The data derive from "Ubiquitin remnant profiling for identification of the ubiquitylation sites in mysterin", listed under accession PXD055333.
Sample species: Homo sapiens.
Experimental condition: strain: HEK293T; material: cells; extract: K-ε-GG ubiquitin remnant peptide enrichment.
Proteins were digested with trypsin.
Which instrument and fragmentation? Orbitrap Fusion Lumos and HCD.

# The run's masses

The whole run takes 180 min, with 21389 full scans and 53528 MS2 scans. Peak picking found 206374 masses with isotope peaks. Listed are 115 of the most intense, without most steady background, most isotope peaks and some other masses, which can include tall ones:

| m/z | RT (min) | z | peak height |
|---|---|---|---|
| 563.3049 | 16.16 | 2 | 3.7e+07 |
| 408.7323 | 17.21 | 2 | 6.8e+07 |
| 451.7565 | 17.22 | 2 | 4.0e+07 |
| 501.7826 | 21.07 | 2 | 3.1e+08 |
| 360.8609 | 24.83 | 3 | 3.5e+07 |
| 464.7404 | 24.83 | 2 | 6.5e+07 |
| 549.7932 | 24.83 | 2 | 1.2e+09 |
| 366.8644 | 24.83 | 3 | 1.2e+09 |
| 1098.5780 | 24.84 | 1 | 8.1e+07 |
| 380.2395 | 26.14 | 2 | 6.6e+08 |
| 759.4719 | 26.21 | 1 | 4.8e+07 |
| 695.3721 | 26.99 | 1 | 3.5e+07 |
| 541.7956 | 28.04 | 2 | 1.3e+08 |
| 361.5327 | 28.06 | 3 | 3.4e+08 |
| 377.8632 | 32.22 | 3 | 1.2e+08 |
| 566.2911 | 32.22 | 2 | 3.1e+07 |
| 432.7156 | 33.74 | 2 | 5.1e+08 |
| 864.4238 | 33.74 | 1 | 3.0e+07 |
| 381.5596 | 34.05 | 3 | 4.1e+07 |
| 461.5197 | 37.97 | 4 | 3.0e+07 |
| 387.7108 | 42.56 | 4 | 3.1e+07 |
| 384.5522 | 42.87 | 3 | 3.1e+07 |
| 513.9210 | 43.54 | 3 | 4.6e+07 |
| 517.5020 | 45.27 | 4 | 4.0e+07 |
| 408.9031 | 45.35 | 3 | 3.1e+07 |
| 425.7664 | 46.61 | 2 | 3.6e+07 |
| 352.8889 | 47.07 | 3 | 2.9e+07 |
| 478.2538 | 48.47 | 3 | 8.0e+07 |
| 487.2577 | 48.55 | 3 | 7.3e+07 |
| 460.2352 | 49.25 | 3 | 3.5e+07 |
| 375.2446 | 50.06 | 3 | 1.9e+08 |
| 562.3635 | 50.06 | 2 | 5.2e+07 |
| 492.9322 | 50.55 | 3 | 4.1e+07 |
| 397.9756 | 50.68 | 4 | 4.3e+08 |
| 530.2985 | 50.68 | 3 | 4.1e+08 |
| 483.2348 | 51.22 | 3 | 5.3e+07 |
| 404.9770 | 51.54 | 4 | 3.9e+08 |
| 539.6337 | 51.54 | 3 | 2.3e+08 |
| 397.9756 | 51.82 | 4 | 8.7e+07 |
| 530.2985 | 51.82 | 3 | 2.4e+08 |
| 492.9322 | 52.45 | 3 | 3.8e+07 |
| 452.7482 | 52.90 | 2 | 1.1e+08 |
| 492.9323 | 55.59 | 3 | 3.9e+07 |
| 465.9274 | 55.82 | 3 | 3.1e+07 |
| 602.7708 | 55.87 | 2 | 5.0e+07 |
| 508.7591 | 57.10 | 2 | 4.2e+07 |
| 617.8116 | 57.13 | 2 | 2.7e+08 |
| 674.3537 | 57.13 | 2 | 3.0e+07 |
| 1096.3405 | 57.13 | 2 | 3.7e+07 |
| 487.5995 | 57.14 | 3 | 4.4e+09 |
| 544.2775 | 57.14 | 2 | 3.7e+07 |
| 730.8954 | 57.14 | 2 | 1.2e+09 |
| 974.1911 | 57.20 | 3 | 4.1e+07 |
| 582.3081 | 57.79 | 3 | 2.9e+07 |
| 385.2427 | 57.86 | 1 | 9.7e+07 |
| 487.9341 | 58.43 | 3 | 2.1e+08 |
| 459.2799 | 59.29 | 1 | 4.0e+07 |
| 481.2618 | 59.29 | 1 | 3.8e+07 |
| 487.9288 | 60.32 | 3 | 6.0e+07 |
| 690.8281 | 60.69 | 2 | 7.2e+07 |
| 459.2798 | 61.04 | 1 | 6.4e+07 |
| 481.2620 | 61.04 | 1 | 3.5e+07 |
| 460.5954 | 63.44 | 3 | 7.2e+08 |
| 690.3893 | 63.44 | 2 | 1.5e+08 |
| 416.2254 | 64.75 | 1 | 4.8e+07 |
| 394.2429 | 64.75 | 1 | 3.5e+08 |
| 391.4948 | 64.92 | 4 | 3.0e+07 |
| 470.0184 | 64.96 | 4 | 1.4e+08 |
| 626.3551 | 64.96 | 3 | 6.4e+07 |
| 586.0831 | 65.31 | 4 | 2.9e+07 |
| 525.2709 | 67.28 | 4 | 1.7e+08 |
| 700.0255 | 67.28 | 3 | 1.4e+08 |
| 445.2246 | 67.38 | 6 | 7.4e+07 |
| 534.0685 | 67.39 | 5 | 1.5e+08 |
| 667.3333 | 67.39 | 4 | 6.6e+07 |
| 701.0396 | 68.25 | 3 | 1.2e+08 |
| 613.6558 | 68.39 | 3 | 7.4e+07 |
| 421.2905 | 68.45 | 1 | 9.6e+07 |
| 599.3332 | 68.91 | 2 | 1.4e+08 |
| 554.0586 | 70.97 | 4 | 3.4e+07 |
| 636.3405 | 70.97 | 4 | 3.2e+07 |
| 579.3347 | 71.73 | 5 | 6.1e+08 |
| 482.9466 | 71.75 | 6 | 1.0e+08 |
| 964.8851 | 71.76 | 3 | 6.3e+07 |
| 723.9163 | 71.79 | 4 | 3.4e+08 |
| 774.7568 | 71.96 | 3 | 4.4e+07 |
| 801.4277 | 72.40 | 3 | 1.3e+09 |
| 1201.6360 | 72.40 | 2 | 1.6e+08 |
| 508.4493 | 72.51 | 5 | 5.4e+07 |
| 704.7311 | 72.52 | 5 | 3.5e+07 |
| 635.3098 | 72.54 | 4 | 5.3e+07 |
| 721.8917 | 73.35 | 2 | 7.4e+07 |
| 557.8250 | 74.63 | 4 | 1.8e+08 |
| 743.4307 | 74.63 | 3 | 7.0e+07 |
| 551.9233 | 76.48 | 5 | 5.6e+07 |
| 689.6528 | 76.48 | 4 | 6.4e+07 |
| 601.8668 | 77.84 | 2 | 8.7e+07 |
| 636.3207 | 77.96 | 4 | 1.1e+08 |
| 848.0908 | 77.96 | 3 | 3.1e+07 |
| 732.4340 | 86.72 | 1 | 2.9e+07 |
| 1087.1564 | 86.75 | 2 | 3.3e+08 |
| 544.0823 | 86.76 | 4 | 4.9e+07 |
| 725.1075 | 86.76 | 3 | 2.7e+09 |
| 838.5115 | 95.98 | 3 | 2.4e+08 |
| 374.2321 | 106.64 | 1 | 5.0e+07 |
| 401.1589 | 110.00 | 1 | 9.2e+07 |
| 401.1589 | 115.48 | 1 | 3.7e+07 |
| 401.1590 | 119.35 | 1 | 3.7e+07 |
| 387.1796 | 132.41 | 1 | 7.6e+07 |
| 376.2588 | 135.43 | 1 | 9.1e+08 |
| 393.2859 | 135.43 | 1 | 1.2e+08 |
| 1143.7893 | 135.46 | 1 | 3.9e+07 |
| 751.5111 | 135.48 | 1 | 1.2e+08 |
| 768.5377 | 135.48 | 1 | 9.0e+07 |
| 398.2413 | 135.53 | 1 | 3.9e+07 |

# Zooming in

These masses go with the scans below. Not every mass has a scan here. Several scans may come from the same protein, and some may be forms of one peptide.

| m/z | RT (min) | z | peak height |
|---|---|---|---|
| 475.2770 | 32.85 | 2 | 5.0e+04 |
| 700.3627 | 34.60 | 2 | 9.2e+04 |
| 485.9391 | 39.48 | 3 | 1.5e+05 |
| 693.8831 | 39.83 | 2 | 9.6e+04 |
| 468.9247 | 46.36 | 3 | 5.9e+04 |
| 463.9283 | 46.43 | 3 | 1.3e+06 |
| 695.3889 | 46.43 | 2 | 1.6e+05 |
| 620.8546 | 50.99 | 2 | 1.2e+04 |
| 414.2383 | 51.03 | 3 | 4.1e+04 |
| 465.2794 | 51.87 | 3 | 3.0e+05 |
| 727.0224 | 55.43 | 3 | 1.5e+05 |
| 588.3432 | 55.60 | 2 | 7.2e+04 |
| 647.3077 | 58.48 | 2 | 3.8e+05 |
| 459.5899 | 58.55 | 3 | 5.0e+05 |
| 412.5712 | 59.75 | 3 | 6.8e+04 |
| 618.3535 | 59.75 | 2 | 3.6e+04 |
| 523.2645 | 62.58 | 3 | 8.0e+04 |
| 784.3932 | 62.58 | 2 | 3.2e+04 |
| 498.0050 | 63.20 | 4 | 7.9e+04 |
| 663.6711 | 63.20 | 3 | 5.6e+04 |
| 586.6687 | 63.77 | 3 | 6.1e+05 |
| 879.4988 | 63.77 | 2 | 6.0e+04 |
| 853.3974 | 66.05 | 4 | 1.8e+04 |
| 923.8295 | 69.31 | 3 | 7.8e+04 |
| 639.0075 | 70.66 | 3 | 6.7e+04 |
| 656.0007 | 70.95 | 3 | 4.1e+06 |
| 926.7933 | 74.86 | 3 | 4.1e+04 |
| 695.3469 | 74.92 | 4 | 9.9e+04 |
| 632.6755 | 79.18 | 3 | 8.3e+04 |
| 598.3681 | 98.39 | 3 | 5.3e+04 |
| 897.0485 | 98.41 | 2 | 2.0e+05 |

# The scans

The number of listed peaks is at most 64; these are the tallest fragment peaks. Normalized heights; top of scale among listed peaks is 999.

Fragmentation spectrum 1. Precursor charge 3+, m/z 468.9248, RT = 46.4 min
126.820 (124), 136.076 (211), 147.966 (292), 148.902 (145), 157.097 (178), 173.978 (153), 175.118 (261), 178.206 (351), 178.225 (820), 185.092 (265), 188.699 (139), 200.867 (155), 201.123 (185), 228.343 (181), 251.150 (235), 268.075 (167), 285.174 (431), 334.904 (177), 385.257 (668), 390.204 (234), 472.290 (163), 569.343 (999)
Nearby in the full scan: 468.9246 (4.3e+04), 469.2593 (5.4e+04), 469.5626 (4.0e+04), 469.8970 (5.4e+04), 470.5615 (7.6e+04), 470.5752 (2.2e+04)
Candidate sequences:
#1 LHDK[GG]LDPSPLR, probability 99%
Source protein: Kelch-like protein 22 (KLHL22, Q53GT1)
Assignments: 157.10: int(PS-CO), 175.12: y1, 185.09: int(PS), 251.15: b2, 285.17: y5²⁺, 385.26: y3, 472.29: y4, 569.34: y5

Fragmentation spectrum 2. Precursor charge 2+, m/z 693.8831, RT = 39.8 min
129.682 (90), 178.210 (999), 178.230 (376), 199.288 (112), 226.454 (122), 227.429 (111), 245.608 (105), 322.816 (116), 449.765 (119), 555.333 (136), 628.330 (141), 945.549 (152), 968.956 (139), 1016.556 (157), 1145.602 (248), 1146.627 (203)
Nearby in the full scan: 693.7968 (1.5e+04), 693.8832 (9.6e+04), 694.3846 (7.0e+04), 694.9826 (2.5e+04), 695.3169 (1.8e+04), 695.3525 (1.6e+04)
Candidate sequences:
#1 IQEAGTEVVK[GG]AK, probability 75%
#2 IQEAGTEVVKAK[GG], probability 10%
Source protein: Malate dehydrogenase, mitochondrial (MDH2, P40926)
Assignments (best match): 628.33: y11-H2O²⁺, 945.55: y8, 1016.56: y9, 1145.60: y10

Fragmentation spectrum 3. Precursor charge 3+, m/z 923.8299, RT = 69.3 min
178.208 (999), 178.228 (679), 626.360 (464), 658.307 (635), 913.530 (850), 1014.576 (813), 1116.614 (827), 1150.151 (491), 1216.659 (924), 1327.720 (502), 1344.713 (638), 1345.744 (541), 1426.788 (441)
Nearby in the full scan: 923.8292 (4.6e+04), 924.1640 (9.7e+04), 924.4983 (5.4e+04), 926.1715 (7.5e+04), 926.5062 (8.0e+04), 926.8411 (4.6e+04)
Candidate sequences:
#1 DVEKGELVAK[GG]EIQTTTGNQQVLVR, probability 80%
#2 DVEK[GG]GELVAKEIQTTTGNQQVLVR, probability 10%
Source protein: Retinol dehydrogenase 11 (RDH11, Q8TC12)
Assignments (best match): 658.31: b6, 913.53: y8, 1014.58: y9, 1216.66: y11, 1327.72: y23²⁺, 1344.71: y12

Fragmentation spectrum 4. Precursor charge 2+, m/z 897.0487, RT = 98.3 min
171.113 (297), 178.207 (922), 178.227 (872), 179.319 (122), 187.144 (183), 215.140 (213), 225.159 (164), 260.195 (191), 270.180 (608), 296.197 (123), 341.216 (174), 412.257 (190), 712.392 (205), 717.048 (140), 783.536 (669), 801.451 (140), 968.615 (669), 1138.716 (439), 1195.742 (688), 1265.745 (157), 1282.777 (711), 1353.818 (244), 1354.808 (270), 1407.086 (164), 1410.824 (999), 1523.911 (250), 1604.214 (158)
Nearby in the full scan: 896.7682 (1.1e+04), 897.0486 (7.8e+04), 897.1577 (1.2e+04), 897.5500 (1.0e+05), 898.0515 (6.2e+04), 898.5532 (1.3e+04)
Candidate sequences:
#1 VAVLGASGGIGQPLSLLLK, probability 99%
Source protein: Malate dehydrogenase, mitochondrial (MDH2, P40926)
Assignments: 171.11: b2, 260.20: y2, 270.18: b3, 341.22: int(AVLG), 712.39: b9, 783.54: y7, 968.62: y9, 1138.72: y11, 1195.74: y12, 1265.75: y13-NH3, 1282.78: y13, 1353.82: y14, 1410.82: y15, 1523.91: y16

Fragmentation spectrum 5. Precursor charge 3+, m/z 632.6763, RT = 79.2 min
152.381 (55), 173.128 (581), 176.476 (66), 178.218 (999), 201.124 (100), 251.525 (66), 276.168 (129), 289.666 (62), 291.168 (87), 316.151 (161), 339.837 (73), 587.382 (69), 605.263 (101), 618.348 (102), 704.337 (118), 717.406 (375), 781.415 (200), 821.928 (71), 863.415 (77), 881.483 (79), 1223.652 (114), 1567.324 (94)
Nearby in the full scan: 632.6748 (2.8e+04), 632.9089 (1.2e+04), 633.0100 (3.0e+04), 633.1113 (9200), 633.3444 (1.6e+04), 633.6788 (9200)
Candidate sequences:
#1 SIDFPLTK[GG]VYVVEGSK, probability 90%
Source protein: CAAX prenyl protease 1 homolog (ZMPSTE24, O75844)
Assignments: 173.13: a2, 201.12: b2, 291.17: y3, 316.15: b3, 618.35: y6, 717.41: y12²⁺, 781.42: y7, 1223.65: y10

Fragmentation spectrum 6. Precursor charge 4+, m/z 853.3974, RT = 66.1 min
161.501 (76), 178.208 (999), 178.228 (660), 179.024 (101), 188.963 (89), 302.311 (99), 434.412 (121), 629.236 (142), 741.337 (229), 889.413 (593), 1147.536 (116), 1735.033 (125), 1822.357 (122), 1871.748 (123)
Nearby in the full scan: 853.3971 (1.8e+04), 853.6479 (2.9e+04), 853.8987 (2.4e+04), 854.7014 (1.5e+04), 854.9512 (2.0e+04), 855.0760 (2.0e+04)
Candidate sequences:
#1 [Acetyl]-AEEQEFTQLC[Carbamidomethyl]K[GG]LPAQPSHPHC[Carbamidomethyl]VNNTYR, probability 60%
#2 something else, probability 40%
Source protein: Kelch-like protein 22 (KLHL22, Q53GT1), if the peptide is right
Assignments: 629.24: b5, 741.34: y12²⁺, 889.41: y15²⁺

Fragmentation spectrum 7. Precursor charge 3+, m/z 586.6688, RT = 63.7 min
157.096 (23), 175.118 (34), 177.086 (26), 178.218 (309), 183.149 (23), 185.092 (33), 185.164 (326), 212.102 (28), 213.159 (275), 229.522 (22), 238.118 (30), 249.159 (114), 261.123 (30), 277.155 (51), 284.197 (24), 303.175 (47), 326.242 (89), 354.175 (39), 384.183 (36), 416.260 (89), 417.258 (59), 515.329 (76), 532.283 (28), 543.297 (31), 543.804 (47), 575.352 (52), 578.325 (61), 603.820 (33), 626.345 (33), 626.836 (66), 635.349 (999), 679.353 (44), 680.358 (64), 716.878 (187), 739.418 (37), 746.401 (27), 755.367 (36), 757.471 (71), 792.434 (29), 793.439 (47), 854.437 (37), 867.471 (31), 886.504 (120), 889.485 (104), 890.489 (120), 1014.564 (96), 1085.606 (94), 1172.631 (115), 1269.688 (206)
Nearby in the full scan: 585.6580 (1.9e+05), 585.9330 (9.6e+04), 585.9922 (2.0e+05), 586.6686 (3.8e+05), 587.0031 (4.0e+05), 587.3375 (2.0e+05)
Candidate sequences:
#1 LVLYPSAQEK[GG]VLQR, probability 99%
Source protein: 2',5'-phosphodiesterase 12 (PDE12, Q6L8Q7)
Assignments: 157.10: int(PS-CO), 175.12: y1, 185.09: int(PS), 185.16: a2, 213.16: b2, 249.16: int(LY-CO), 261.12: int(YP), 277.16: int(LY), 303.18: y2, 326.24: b3, 416.26: y3, 515.33: y4, 543.30: y8²⁺, 626.35: y10-H2O²⁺, 626.84: y10-NH3²⁺, 635.35: y10²⁺, 716.88: y11²⁺, 755.37: int(PSAQEK[GG]), 757.47: y5, 792.43: b13²⁺, 886.50: y6, 1014.56: y7, 1085.61: y8, 1172.63: y9, 1269.69: y10

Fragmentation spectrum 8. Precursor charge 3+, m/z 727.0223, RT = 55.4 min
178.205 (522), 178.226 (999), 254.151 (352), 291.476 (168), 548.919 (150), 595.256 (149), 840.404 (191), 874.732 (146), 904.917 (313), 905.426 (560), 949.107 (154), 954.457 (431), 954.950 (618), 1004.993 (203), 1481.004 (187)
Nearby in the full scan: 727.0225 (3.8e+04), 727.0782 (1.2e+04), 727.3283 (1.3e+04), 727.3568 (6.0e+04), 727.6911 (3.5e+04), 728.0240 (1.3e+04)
Candidate sequences:
#1 ATVVESSEK[GG]AYSEAHEISK, probability 45%
#2 ATVVESSEKAYSEAHEISK[GG], probability 15%
#3 something else, probability 40%
Source protein: 14-3-3 protein gamma (YWHAG, P61981), if the peptide is right
Assignments (best match): 254.15: b3-H2O, 840.40: y14²⁺, 904.92: y15²⁺, 905.43: y15²⁺ isotope, 954.46: y16²⁺, 954.95: y16²⁺ isotope

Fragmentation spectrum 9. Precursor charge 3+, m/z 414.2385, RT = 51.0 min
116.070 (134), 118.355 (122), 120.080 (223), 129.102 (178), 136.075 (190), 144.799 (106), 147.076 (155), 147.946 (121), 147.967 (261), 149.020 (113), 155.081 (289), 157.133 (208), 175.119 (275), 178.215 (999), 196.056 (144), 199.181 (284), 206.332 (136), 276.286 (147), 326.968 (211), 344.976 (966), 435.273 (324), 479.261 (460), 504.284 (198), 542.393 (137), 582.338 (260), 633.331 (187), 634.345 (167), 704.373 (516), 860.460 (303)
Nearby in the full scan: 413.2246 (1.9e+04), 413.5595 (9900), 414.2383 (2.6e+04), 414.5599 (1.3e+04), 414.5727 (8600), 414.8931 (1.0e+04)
Candidate sequences:
#1 IGLPGVAEK[GG]SR, probability 99%
Source protein: Exosome complex component RRP46 (EXOSC5, Q9NQT4)
Assignments: 175.12: y1, 479.26: y8²⁺, 504.28: y3, 633.33: y4, 704.37: y5, 860.46: y7

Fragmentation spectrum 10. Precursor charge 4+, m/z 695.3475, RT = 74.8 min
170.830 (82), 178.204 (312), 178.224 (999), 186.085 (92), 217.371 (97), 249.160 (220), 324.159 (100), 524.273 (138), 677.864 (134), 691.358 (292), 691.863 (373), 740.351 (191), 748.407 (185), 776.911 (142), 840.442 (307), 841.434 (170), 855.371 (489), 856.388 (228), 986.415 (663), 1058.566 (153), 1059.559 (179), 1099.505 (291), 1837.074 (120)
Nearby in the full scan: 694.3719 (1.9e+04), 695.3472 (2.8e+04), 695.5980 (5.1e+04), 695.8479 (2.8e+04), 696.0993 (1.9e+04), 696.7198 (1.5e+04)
Candidate sequences:
#1 IYK[GG]TTTHVPPELGQIMDSETFEK, probability 90%
Source protein: CAAX prenyl protease 1 homolog (ZMPSTE24, O75844)
Assignments: 249.16: a2, 324.16: int(PPE), 524.27: y4, 691.36: b11²⁺, 691.86: b11²⁺ isotope, 740.35: y6, 840.44: b14²⁺, 855.37: y7, 986.42: y8, 1058.57: b8, 1099.51: y9

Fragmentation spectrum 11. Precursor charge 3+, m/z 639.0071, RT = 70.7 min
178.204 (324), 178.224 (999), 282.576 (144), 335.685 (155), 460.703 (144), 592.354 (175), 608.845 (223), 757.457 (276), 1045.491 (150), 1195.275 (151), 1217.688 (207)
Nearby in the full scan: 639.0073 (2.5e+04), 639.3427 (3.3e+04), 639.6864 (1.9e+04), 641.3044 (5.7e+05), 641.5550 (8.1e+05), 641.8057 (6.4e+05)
Candidate sequences:
#1 K[GG]GTQC[Carbamidomethyl]VEQIQELVLR, probability 60%
#2 something else, probability 40%
Source protein: BRCA2 and CDKN1A-interacting protein (BCCIP, Q9P287), if the peptide is right
Assignments: 757.46: y6, 1045.49: b8

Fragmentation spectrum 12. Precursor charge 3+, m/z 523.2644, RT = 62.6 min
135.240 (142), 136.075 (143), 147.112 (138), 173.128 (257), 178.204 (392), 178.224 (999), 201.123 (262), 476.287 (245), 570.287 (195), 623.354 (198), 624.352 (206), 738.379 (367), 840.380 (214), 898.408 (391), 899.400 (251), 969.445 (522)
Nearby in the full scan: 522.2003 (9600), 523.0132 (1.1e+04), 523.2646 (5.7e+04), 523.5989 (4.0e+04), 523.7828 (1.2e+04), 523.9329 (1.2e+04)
Candidate sequences:
#1 ISDLGLAC[Carbamidomethyl]DFSK[GG]K, probability 98%
Source protein: Beta-adrenergic receptor kinase 1 (GRK2, P25098) (or a close relative)
Assignments: 147.11: y1, 173.13: a2, 201.12: b2, 476.29: y3, 570.29: y9²⁺, 623.35: y4, 738.38: y5, 898.41: y6, 969.45: y7

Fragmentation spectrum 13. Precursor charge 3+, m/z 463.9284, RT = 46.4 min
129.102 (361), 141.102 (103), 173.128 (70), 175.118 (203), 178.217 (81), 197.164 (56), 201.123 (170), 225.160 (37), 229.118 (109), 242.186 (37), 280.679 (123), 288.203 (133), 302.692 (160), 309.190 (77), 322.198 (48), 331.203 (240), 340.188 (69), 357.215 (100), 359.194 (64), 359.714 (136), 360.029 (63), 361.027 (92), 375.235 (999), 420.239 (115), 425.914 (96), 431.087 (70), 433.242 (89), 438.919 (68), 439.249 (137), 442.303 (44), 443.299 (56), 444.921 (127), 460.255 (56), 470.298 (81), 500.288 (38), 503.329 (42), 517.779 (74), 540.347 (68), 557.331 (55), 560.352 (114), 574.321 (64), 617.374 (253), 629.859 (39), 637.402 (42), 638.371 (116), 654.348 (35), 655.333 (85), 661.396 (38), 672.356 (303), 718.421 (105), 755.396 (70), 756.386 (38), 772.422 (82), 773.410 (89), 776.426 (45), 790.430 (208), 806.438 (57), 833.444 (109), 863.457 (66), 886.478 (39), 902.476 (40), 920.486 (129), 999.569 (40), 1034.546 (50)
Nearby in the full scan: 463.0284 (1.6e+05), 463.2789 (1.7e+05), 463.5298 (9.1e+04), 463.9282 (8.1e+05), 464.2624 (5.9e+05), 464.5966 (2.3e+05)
Candidate sequences:
#1 KLDLSDTK[GG]SIR, probability 99%
Source protein: Retinol dehydrogenase 11 (RDH11, Q8TC12) (or a close relative)
Assignments: 173.13: int(LS-CO), 175.12: y1, 201.12: int(LS), 225.16: b2-NH3, 229.12: int(LD), 242.19: b2, 288.20: y2, 309.19: y4²⁺, 340.19: b3-NH3, 357.22: b3, 359.71: y5²⁺, 375.24: y3, 442.30: a4, 470.30: b4, 557.33: b5, 617.37: y4, 654.35: b6-H2O, 655.33: b6-NH3, 672.36: b6, 718.42: y5, 755.40: b7-H2O, 756.39: b7-NH3, 773.41: b7, 833.44: y6, 902.48: y7-H2O, 920.49: y7

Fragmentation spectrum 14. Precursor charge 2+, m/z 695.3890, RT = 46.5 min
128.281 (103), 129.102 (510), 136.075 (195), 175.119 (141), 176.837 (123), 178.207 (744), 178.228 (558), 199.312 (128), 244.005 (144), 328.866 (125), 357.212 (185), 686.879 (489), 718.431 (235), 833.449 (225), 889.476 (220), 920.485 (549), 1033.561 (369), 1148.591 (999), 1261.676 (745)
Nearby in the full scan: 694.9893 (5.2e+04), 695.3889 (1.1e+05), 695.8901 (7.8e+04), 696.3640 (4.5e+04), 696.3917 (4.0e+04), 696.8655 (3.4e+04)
Same neutral mass as scan 13, at another charge and at about the same time. Recurring here: scan 13's b3, y1, y5, y6 and y7.
Candidate sequences:
#1 KLDLSDTK[GG]SIR, probability 99%
Source protein: Retinol dehydrogenase 11 (RDH11, Q8TC12) (or a close relative)
Assignments: 175.12: y1, 357.21: b3, 686.88: prec-NH3²⁺, 718.43: y5, 833.45: y6, 920.49: y7, 1033.56: y8, 1148.59: y9, 1261.68: y10

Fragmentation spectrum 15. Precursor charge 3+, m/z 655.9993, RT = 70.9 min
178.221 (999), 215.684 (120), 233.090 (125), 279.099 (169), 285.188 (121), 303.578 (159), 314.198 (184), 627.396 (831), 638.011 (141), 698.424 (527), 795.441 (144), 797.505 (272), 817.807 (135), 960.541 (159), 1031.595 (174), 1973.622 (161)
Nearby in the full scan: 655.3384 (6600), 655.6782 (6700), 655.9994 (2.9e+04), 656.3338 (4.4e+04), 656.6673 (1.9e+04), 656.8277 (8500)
Candidate sequences:
#1 YDPATNSWAYVAPLK[GG]R, probability 90%
Source protein: Kelch-like protein 22 (KLHL22, Q53GT1)
Assignments: 279.10: b2, 314.20: y4²⁺, 627.40: y4, 698.42: y5, 797.51: y6, 1031.60: y8

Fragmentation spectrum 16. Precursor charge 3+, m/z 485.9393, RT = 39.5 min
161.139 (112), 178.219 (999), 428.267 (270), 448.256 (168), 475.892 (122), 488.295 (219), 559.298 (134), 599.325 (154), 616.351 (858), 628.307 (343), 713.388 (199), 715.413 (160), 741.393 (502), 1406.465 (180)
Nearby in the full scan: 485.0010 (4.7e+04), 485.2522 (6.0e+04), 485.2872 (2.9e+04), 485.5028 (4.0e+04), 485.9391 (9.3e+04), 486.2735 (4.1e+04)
Candidate sequences:
#1 VDREQLVQK[GG]AR, probability 90%
Source protein: 14-3-3 protein gamma (YWHAG, P61981)
Assignments: 488.30: y3, 599.33: y4-NH3, 616.35: y4, 628.31: b5, 715.41: y5, 741.39: b6

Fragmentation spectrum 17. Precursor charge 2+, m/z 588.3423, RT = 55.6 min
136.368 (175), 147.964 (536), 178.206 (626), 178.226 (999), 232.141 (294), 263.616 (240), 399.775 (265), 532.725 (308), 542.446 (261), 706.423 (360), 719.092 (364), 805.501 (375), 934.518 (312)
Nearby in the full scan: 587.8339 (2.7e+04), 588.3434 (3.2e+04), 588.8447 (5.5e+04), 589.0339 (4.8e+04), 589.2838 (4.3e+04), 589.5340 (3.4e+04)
Candidate sequences:
#1 AAVEVFGK[GG]LK, probability 55%
#2 AAVEVFGKLK[GG], probability 35%
Source protein: HAUS augmin-like complex subunit 7 (HAUS7, Q99871)
Assignments (best match): 706.42: y5, 805.50: y6, 934.52: y7

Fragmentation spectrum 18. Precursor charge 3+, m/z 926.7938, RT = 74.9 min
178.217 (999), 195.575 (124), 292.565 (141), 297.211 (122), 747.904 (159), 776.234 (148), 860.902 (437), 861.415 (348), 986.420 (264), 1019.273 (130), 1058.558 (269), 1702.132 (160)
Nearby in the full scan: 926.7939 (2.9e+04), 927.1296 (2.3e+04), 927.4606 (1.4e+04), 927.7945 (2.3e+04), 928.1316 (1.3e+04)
Candidate sequences:
#1 IYK[GG]TTTHVPPELGQIMDSETFEK, probability 60%
#2 something else, probability 40%
Source protein: CAAX prenyl protease 1 homolog (ZMPSTE24, O75844), if the peptide is right
Assignments: 747.90: b12²⁺, 860.90: y15²⁺, 986.42: y8, 1058.56: b8

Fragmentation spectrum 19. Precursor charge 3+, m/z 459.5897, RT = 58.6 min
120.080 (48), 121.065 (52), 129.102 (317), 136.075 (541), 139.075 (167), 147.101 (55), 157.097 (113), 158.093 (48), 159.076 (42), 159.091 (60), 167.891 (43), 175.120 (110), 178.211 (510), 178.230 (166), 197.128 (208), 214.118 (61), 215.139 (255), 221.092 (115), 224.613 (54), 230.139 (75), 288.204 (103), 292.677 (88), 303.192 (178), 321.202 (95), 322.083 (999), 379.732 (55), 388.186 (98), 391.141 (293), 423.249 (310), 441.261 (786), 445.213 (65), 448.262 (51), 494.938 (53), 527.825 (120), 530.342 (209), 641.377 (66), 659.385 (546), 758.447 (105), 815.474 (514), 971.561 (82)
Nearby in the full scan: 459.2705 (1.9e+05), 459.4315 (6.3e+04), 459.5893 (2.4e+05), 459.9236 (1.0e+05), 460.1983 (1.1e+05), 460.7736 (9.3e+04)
Candidate sequences:
#1 ELYGVGVEK[GG]LR, probability 99%
Source protein: Replication factor C subunit 3 (RFC3, P40938)
Assignments: 136.08: Y immonium, 158.09: y1-NH3, 175.12: y1, 214.12: int(GVG), 215.14: a2, 288.20: y2, 379.73: y5²⁺, 388.19: b3-H2O, 445.21: b4-H2O, 530.34: y3, 641.38: y4-H2O, 659.39: y4, 758.45: y5, 815.47: y6, 971.56: y8

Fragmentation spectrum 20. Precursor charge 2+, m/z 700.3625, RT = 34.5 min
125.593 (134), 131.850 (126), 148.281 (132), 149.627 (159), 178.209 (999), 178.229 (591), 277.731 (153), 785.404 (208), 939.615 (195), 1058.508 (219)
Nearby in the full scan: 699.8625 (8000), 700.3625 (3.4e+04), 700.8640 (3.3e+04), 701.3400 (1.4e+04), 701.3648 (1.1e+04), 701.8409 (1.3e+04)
Candidate sequences:
#1 VK[GG]DASPNQVAEK, probability 60%
#2 something else, probability 40%
Source protein: ER membrane protein complex subunit 8 (EMC8, O43402), if the peptide is right
Assignments: 785.40: y7, 1058.51: y10

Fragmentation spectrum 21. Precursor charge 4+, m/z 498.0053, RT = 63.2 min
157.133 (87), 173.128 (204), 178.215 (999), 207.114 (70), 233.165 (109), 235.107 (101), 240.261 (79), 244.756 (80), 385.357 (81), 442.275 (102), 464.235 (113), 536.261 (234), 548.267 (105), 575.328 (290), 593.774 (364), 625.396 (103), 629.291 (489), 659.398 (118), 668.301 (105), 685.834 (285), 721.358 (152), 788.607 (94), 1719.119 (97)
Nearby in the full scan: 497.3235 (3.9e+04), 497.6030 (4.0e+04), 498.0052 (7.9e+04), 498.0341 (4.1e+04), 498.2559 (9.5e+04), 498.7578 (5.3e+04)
Candidate sequences:
#1 LSLSFALADGSHK[GG]NMQR, probability 90%
Source protein: 2',5'-phosphodiesterase 12 (PDE12, Q6L8Q7)
Assignments: 173.13: a2, 207.11: int(SF-CO), 235.11: int(SF), 464.24: y6²⁺, 536.26: y8²⁺, 548.27: y4, 593.77: y9²⁺, 629.29: y10²⁺, 685.83: y11²⁺, 721.36: y12²⁺

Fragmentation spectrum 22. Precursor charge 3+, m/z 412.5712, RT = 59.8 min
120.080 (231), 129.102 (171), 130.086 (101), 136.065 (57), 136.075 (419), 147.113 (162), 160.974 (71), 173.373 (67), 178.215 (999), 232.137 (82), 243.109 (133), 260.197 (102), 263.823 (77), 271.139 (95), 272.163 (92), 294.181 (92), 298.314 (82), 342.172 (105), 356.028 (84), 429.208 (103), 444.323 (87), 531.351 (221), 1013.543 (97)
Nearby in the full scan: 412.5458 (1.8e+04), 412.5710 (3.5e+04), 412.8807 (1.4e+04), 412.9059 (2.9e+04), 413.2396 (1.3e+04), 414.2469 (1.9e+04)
Candidate sequences:
#1 AK[GG]DLYSALIK, probability 99%
Source protein: CAAX prenyl protease 1 homolog (ZMPSTE24, O75844)
Assignments: 129.10: y1-H2O, 130.09: y1-NH3, 136.08: Y immonium, 147.11: y1, 260.20: y2, 272.16: int(SAL), 429.21: b3, 444.32: y4, 531.35: y5

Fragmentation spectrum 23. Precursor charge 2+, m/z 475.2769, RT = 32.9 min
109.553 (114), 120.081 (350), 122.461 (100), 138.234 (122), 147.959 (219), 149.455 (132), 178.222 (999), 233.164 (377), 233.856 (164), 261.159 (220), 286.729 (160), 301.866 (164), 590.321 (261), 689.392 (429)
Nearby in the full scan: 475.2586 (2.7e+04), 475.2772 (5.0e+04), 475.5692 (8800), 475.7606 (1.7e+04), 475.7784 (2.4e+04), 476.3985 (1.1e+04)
Candidate sequences:
#1 FIVSK[GG]NK, probability 85%
#2 FIVSKNK[GG], probability 10%
Source protein: Voltage-gated potassium channel regulatory subunit KCNG3 (KCNG3, Q8TAE7)
Assignments (best match): 120.08: F immonium, 233.16: a2, 261.16: b2, 590.32: y4, 689.39: b5

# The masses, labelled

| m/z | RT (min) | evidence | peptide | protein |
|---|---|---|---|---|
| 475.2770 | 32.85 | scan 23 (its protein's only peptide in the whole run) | FIVSK[GG]NK (site uncertain) | KCNG3 (rests on one peptide) |
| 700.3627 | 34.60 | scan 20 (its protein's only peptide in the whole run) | VK[GG]DASPNQVAEK (uncertain) | EMC8, if the peptide is right (rests on one peptide) |
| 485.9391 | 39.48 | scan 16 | VDREQLVQK[GG]AR | YWHAG |
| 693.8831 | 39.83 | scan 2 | IQEAGTEVVK[GG]AK (site uncertain) | MDH2 |
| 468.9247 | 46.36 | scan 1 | LHDK[GG]LDPSPLR | KLHL22 |
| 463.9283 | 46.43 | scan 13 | KLDLSDTK[GG]SIR | RDH11 (or a close relative) |
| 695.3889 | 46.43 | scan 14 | KLDLSDTK[GG]SIR | RDH11 (or a close relative) |
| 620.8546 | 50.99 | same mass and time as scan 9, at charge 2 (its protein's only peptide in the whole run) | IGLPGVAEK[GG]SR | EXOSC5 (rests on one peptide) |
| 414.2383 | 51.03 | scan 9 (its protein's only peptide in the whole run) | IGLPGVAEK[GG]SR | EXOSC5 (rests on one peptide) |
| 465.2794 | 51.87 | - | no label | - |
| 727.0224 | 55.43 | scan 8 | ATVVESSEK[GG]AYSEAHEISK (only a guess) | YWHAG, if the peptide is right |
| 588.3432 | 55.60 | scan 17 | AAVEVFGK[GG]LK (site uncertain) | HAUS7 |
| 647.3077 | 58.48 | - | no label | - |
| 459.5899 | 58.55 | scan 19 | ELYGVGVEK[GG]LR | RFC3 |
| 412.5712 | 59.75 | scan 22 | AK[GG]DLYSALIK | ZMPSTE24 |
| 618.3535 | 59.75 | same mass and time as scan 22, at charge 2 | AK[GG]DLYSALIK | ZMPSTE24 |
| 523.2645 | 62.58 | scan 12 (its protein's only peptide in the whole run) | ISDLGLAC[Carbamidomethyl]DFSK[GG]K | GRK2 (or a close relative) (rests on one peptide) |
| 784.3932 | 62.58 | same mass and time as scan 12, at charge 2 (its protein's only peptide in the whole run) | ISDLGLAC[Carbamidomethyl]DFSK[GG]K | GRK2 (or a close relative) (rests on one peptide) |
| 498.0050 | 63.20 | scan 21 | LSLSFALADGSHK[GG]NMQR | PDE12 |
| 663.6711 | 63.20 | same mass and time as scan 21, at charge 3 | LSLSFALADGSHK[GG]NMQR | PDE12 |
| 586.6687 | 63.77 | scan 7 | LVLYPSAQEK[GG]VLQR | PDE12 |
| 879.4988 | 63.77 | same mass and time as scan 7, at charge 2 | LVLYPSAQEK[GG]VLQR | PDE12 |
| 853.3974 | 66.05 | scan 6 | [Acetyl]-AEEQEFTQLC[Carbamidomethyl]K[GG]LPAQPSHPHC[Carbamidomethyl]VNNTYR (uncertain) | KLHL22, if the peptide is right |
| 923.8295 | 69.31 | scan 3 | DVEKGELVAK[GG]EIQTTTGNQQVLVR (site uncertain) | RDH11 |
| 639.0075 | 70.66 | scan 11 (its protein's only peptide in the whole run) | K[GG]GTQC[Carbamidomethyl]VEQIQELVLR (uncertain) | BCCIP, if the peptide is right (rests on one peptide) |
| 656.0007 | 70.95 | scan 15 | YDPATNSWAYVAPLK[GG]R | KLHL22 |
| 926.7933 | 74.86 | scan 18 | IYK[GG]TTTHVPPELGQIMDSETFEK (uncertain) | ZMPSTE24, if the peptide is right |
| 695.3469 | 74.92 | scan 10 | IYK[GG]TTTHVPPELGQIMDSETFEK | ZMPSTE24 |
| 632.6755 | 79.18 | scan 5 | SIDFPLTK[GG]VYVVEGSK | ZMPSTE24 |
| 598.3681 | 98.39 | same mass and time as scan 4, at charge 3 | VAVLGASGGIGQPLSLLLK | MDH2 |
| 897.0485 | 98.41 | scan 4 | VAVLGASGGIGQPLSLLLK | MDH2 |

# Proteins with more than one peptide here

- Scans 1 and 15: 2 peptides of Kelch-like protein 22 (KLHL22, Q53GT1). These scans cover residues 257-267 and 419-434 of its 634 residues. Scan 6 may belong here too.
- Scans 2 and 4: 2 peptides of Malate dehydrogenase, mitochondrial (MDH2, P40926). These scans cover residues 27-45 and 230-241 of its 338 residues.
- Scans 3, 13 and 14: 2 peptides of Retinol dehydrogenase 11 (RDH11, Q8TC12). These scans cover residues 74-108 of its 318 residues. 1 of the peptides could also come from a close relative.
- Scans 5, 10 and 22: 3 peptides of CAAX prenyl protease 1 homolog (ZMPSTE24, O75844). These scans cover residues 44-66, 244-259 and 428-437 of its 475 residues. Scan 18 may belong here too.
- Scans 7 and 21: 2 peptides of 2',5'-phosphodiesterase 12 (PDE12, Q6L8Q7). These scans cover residues 49-65 and 418-431 of its 609 residues.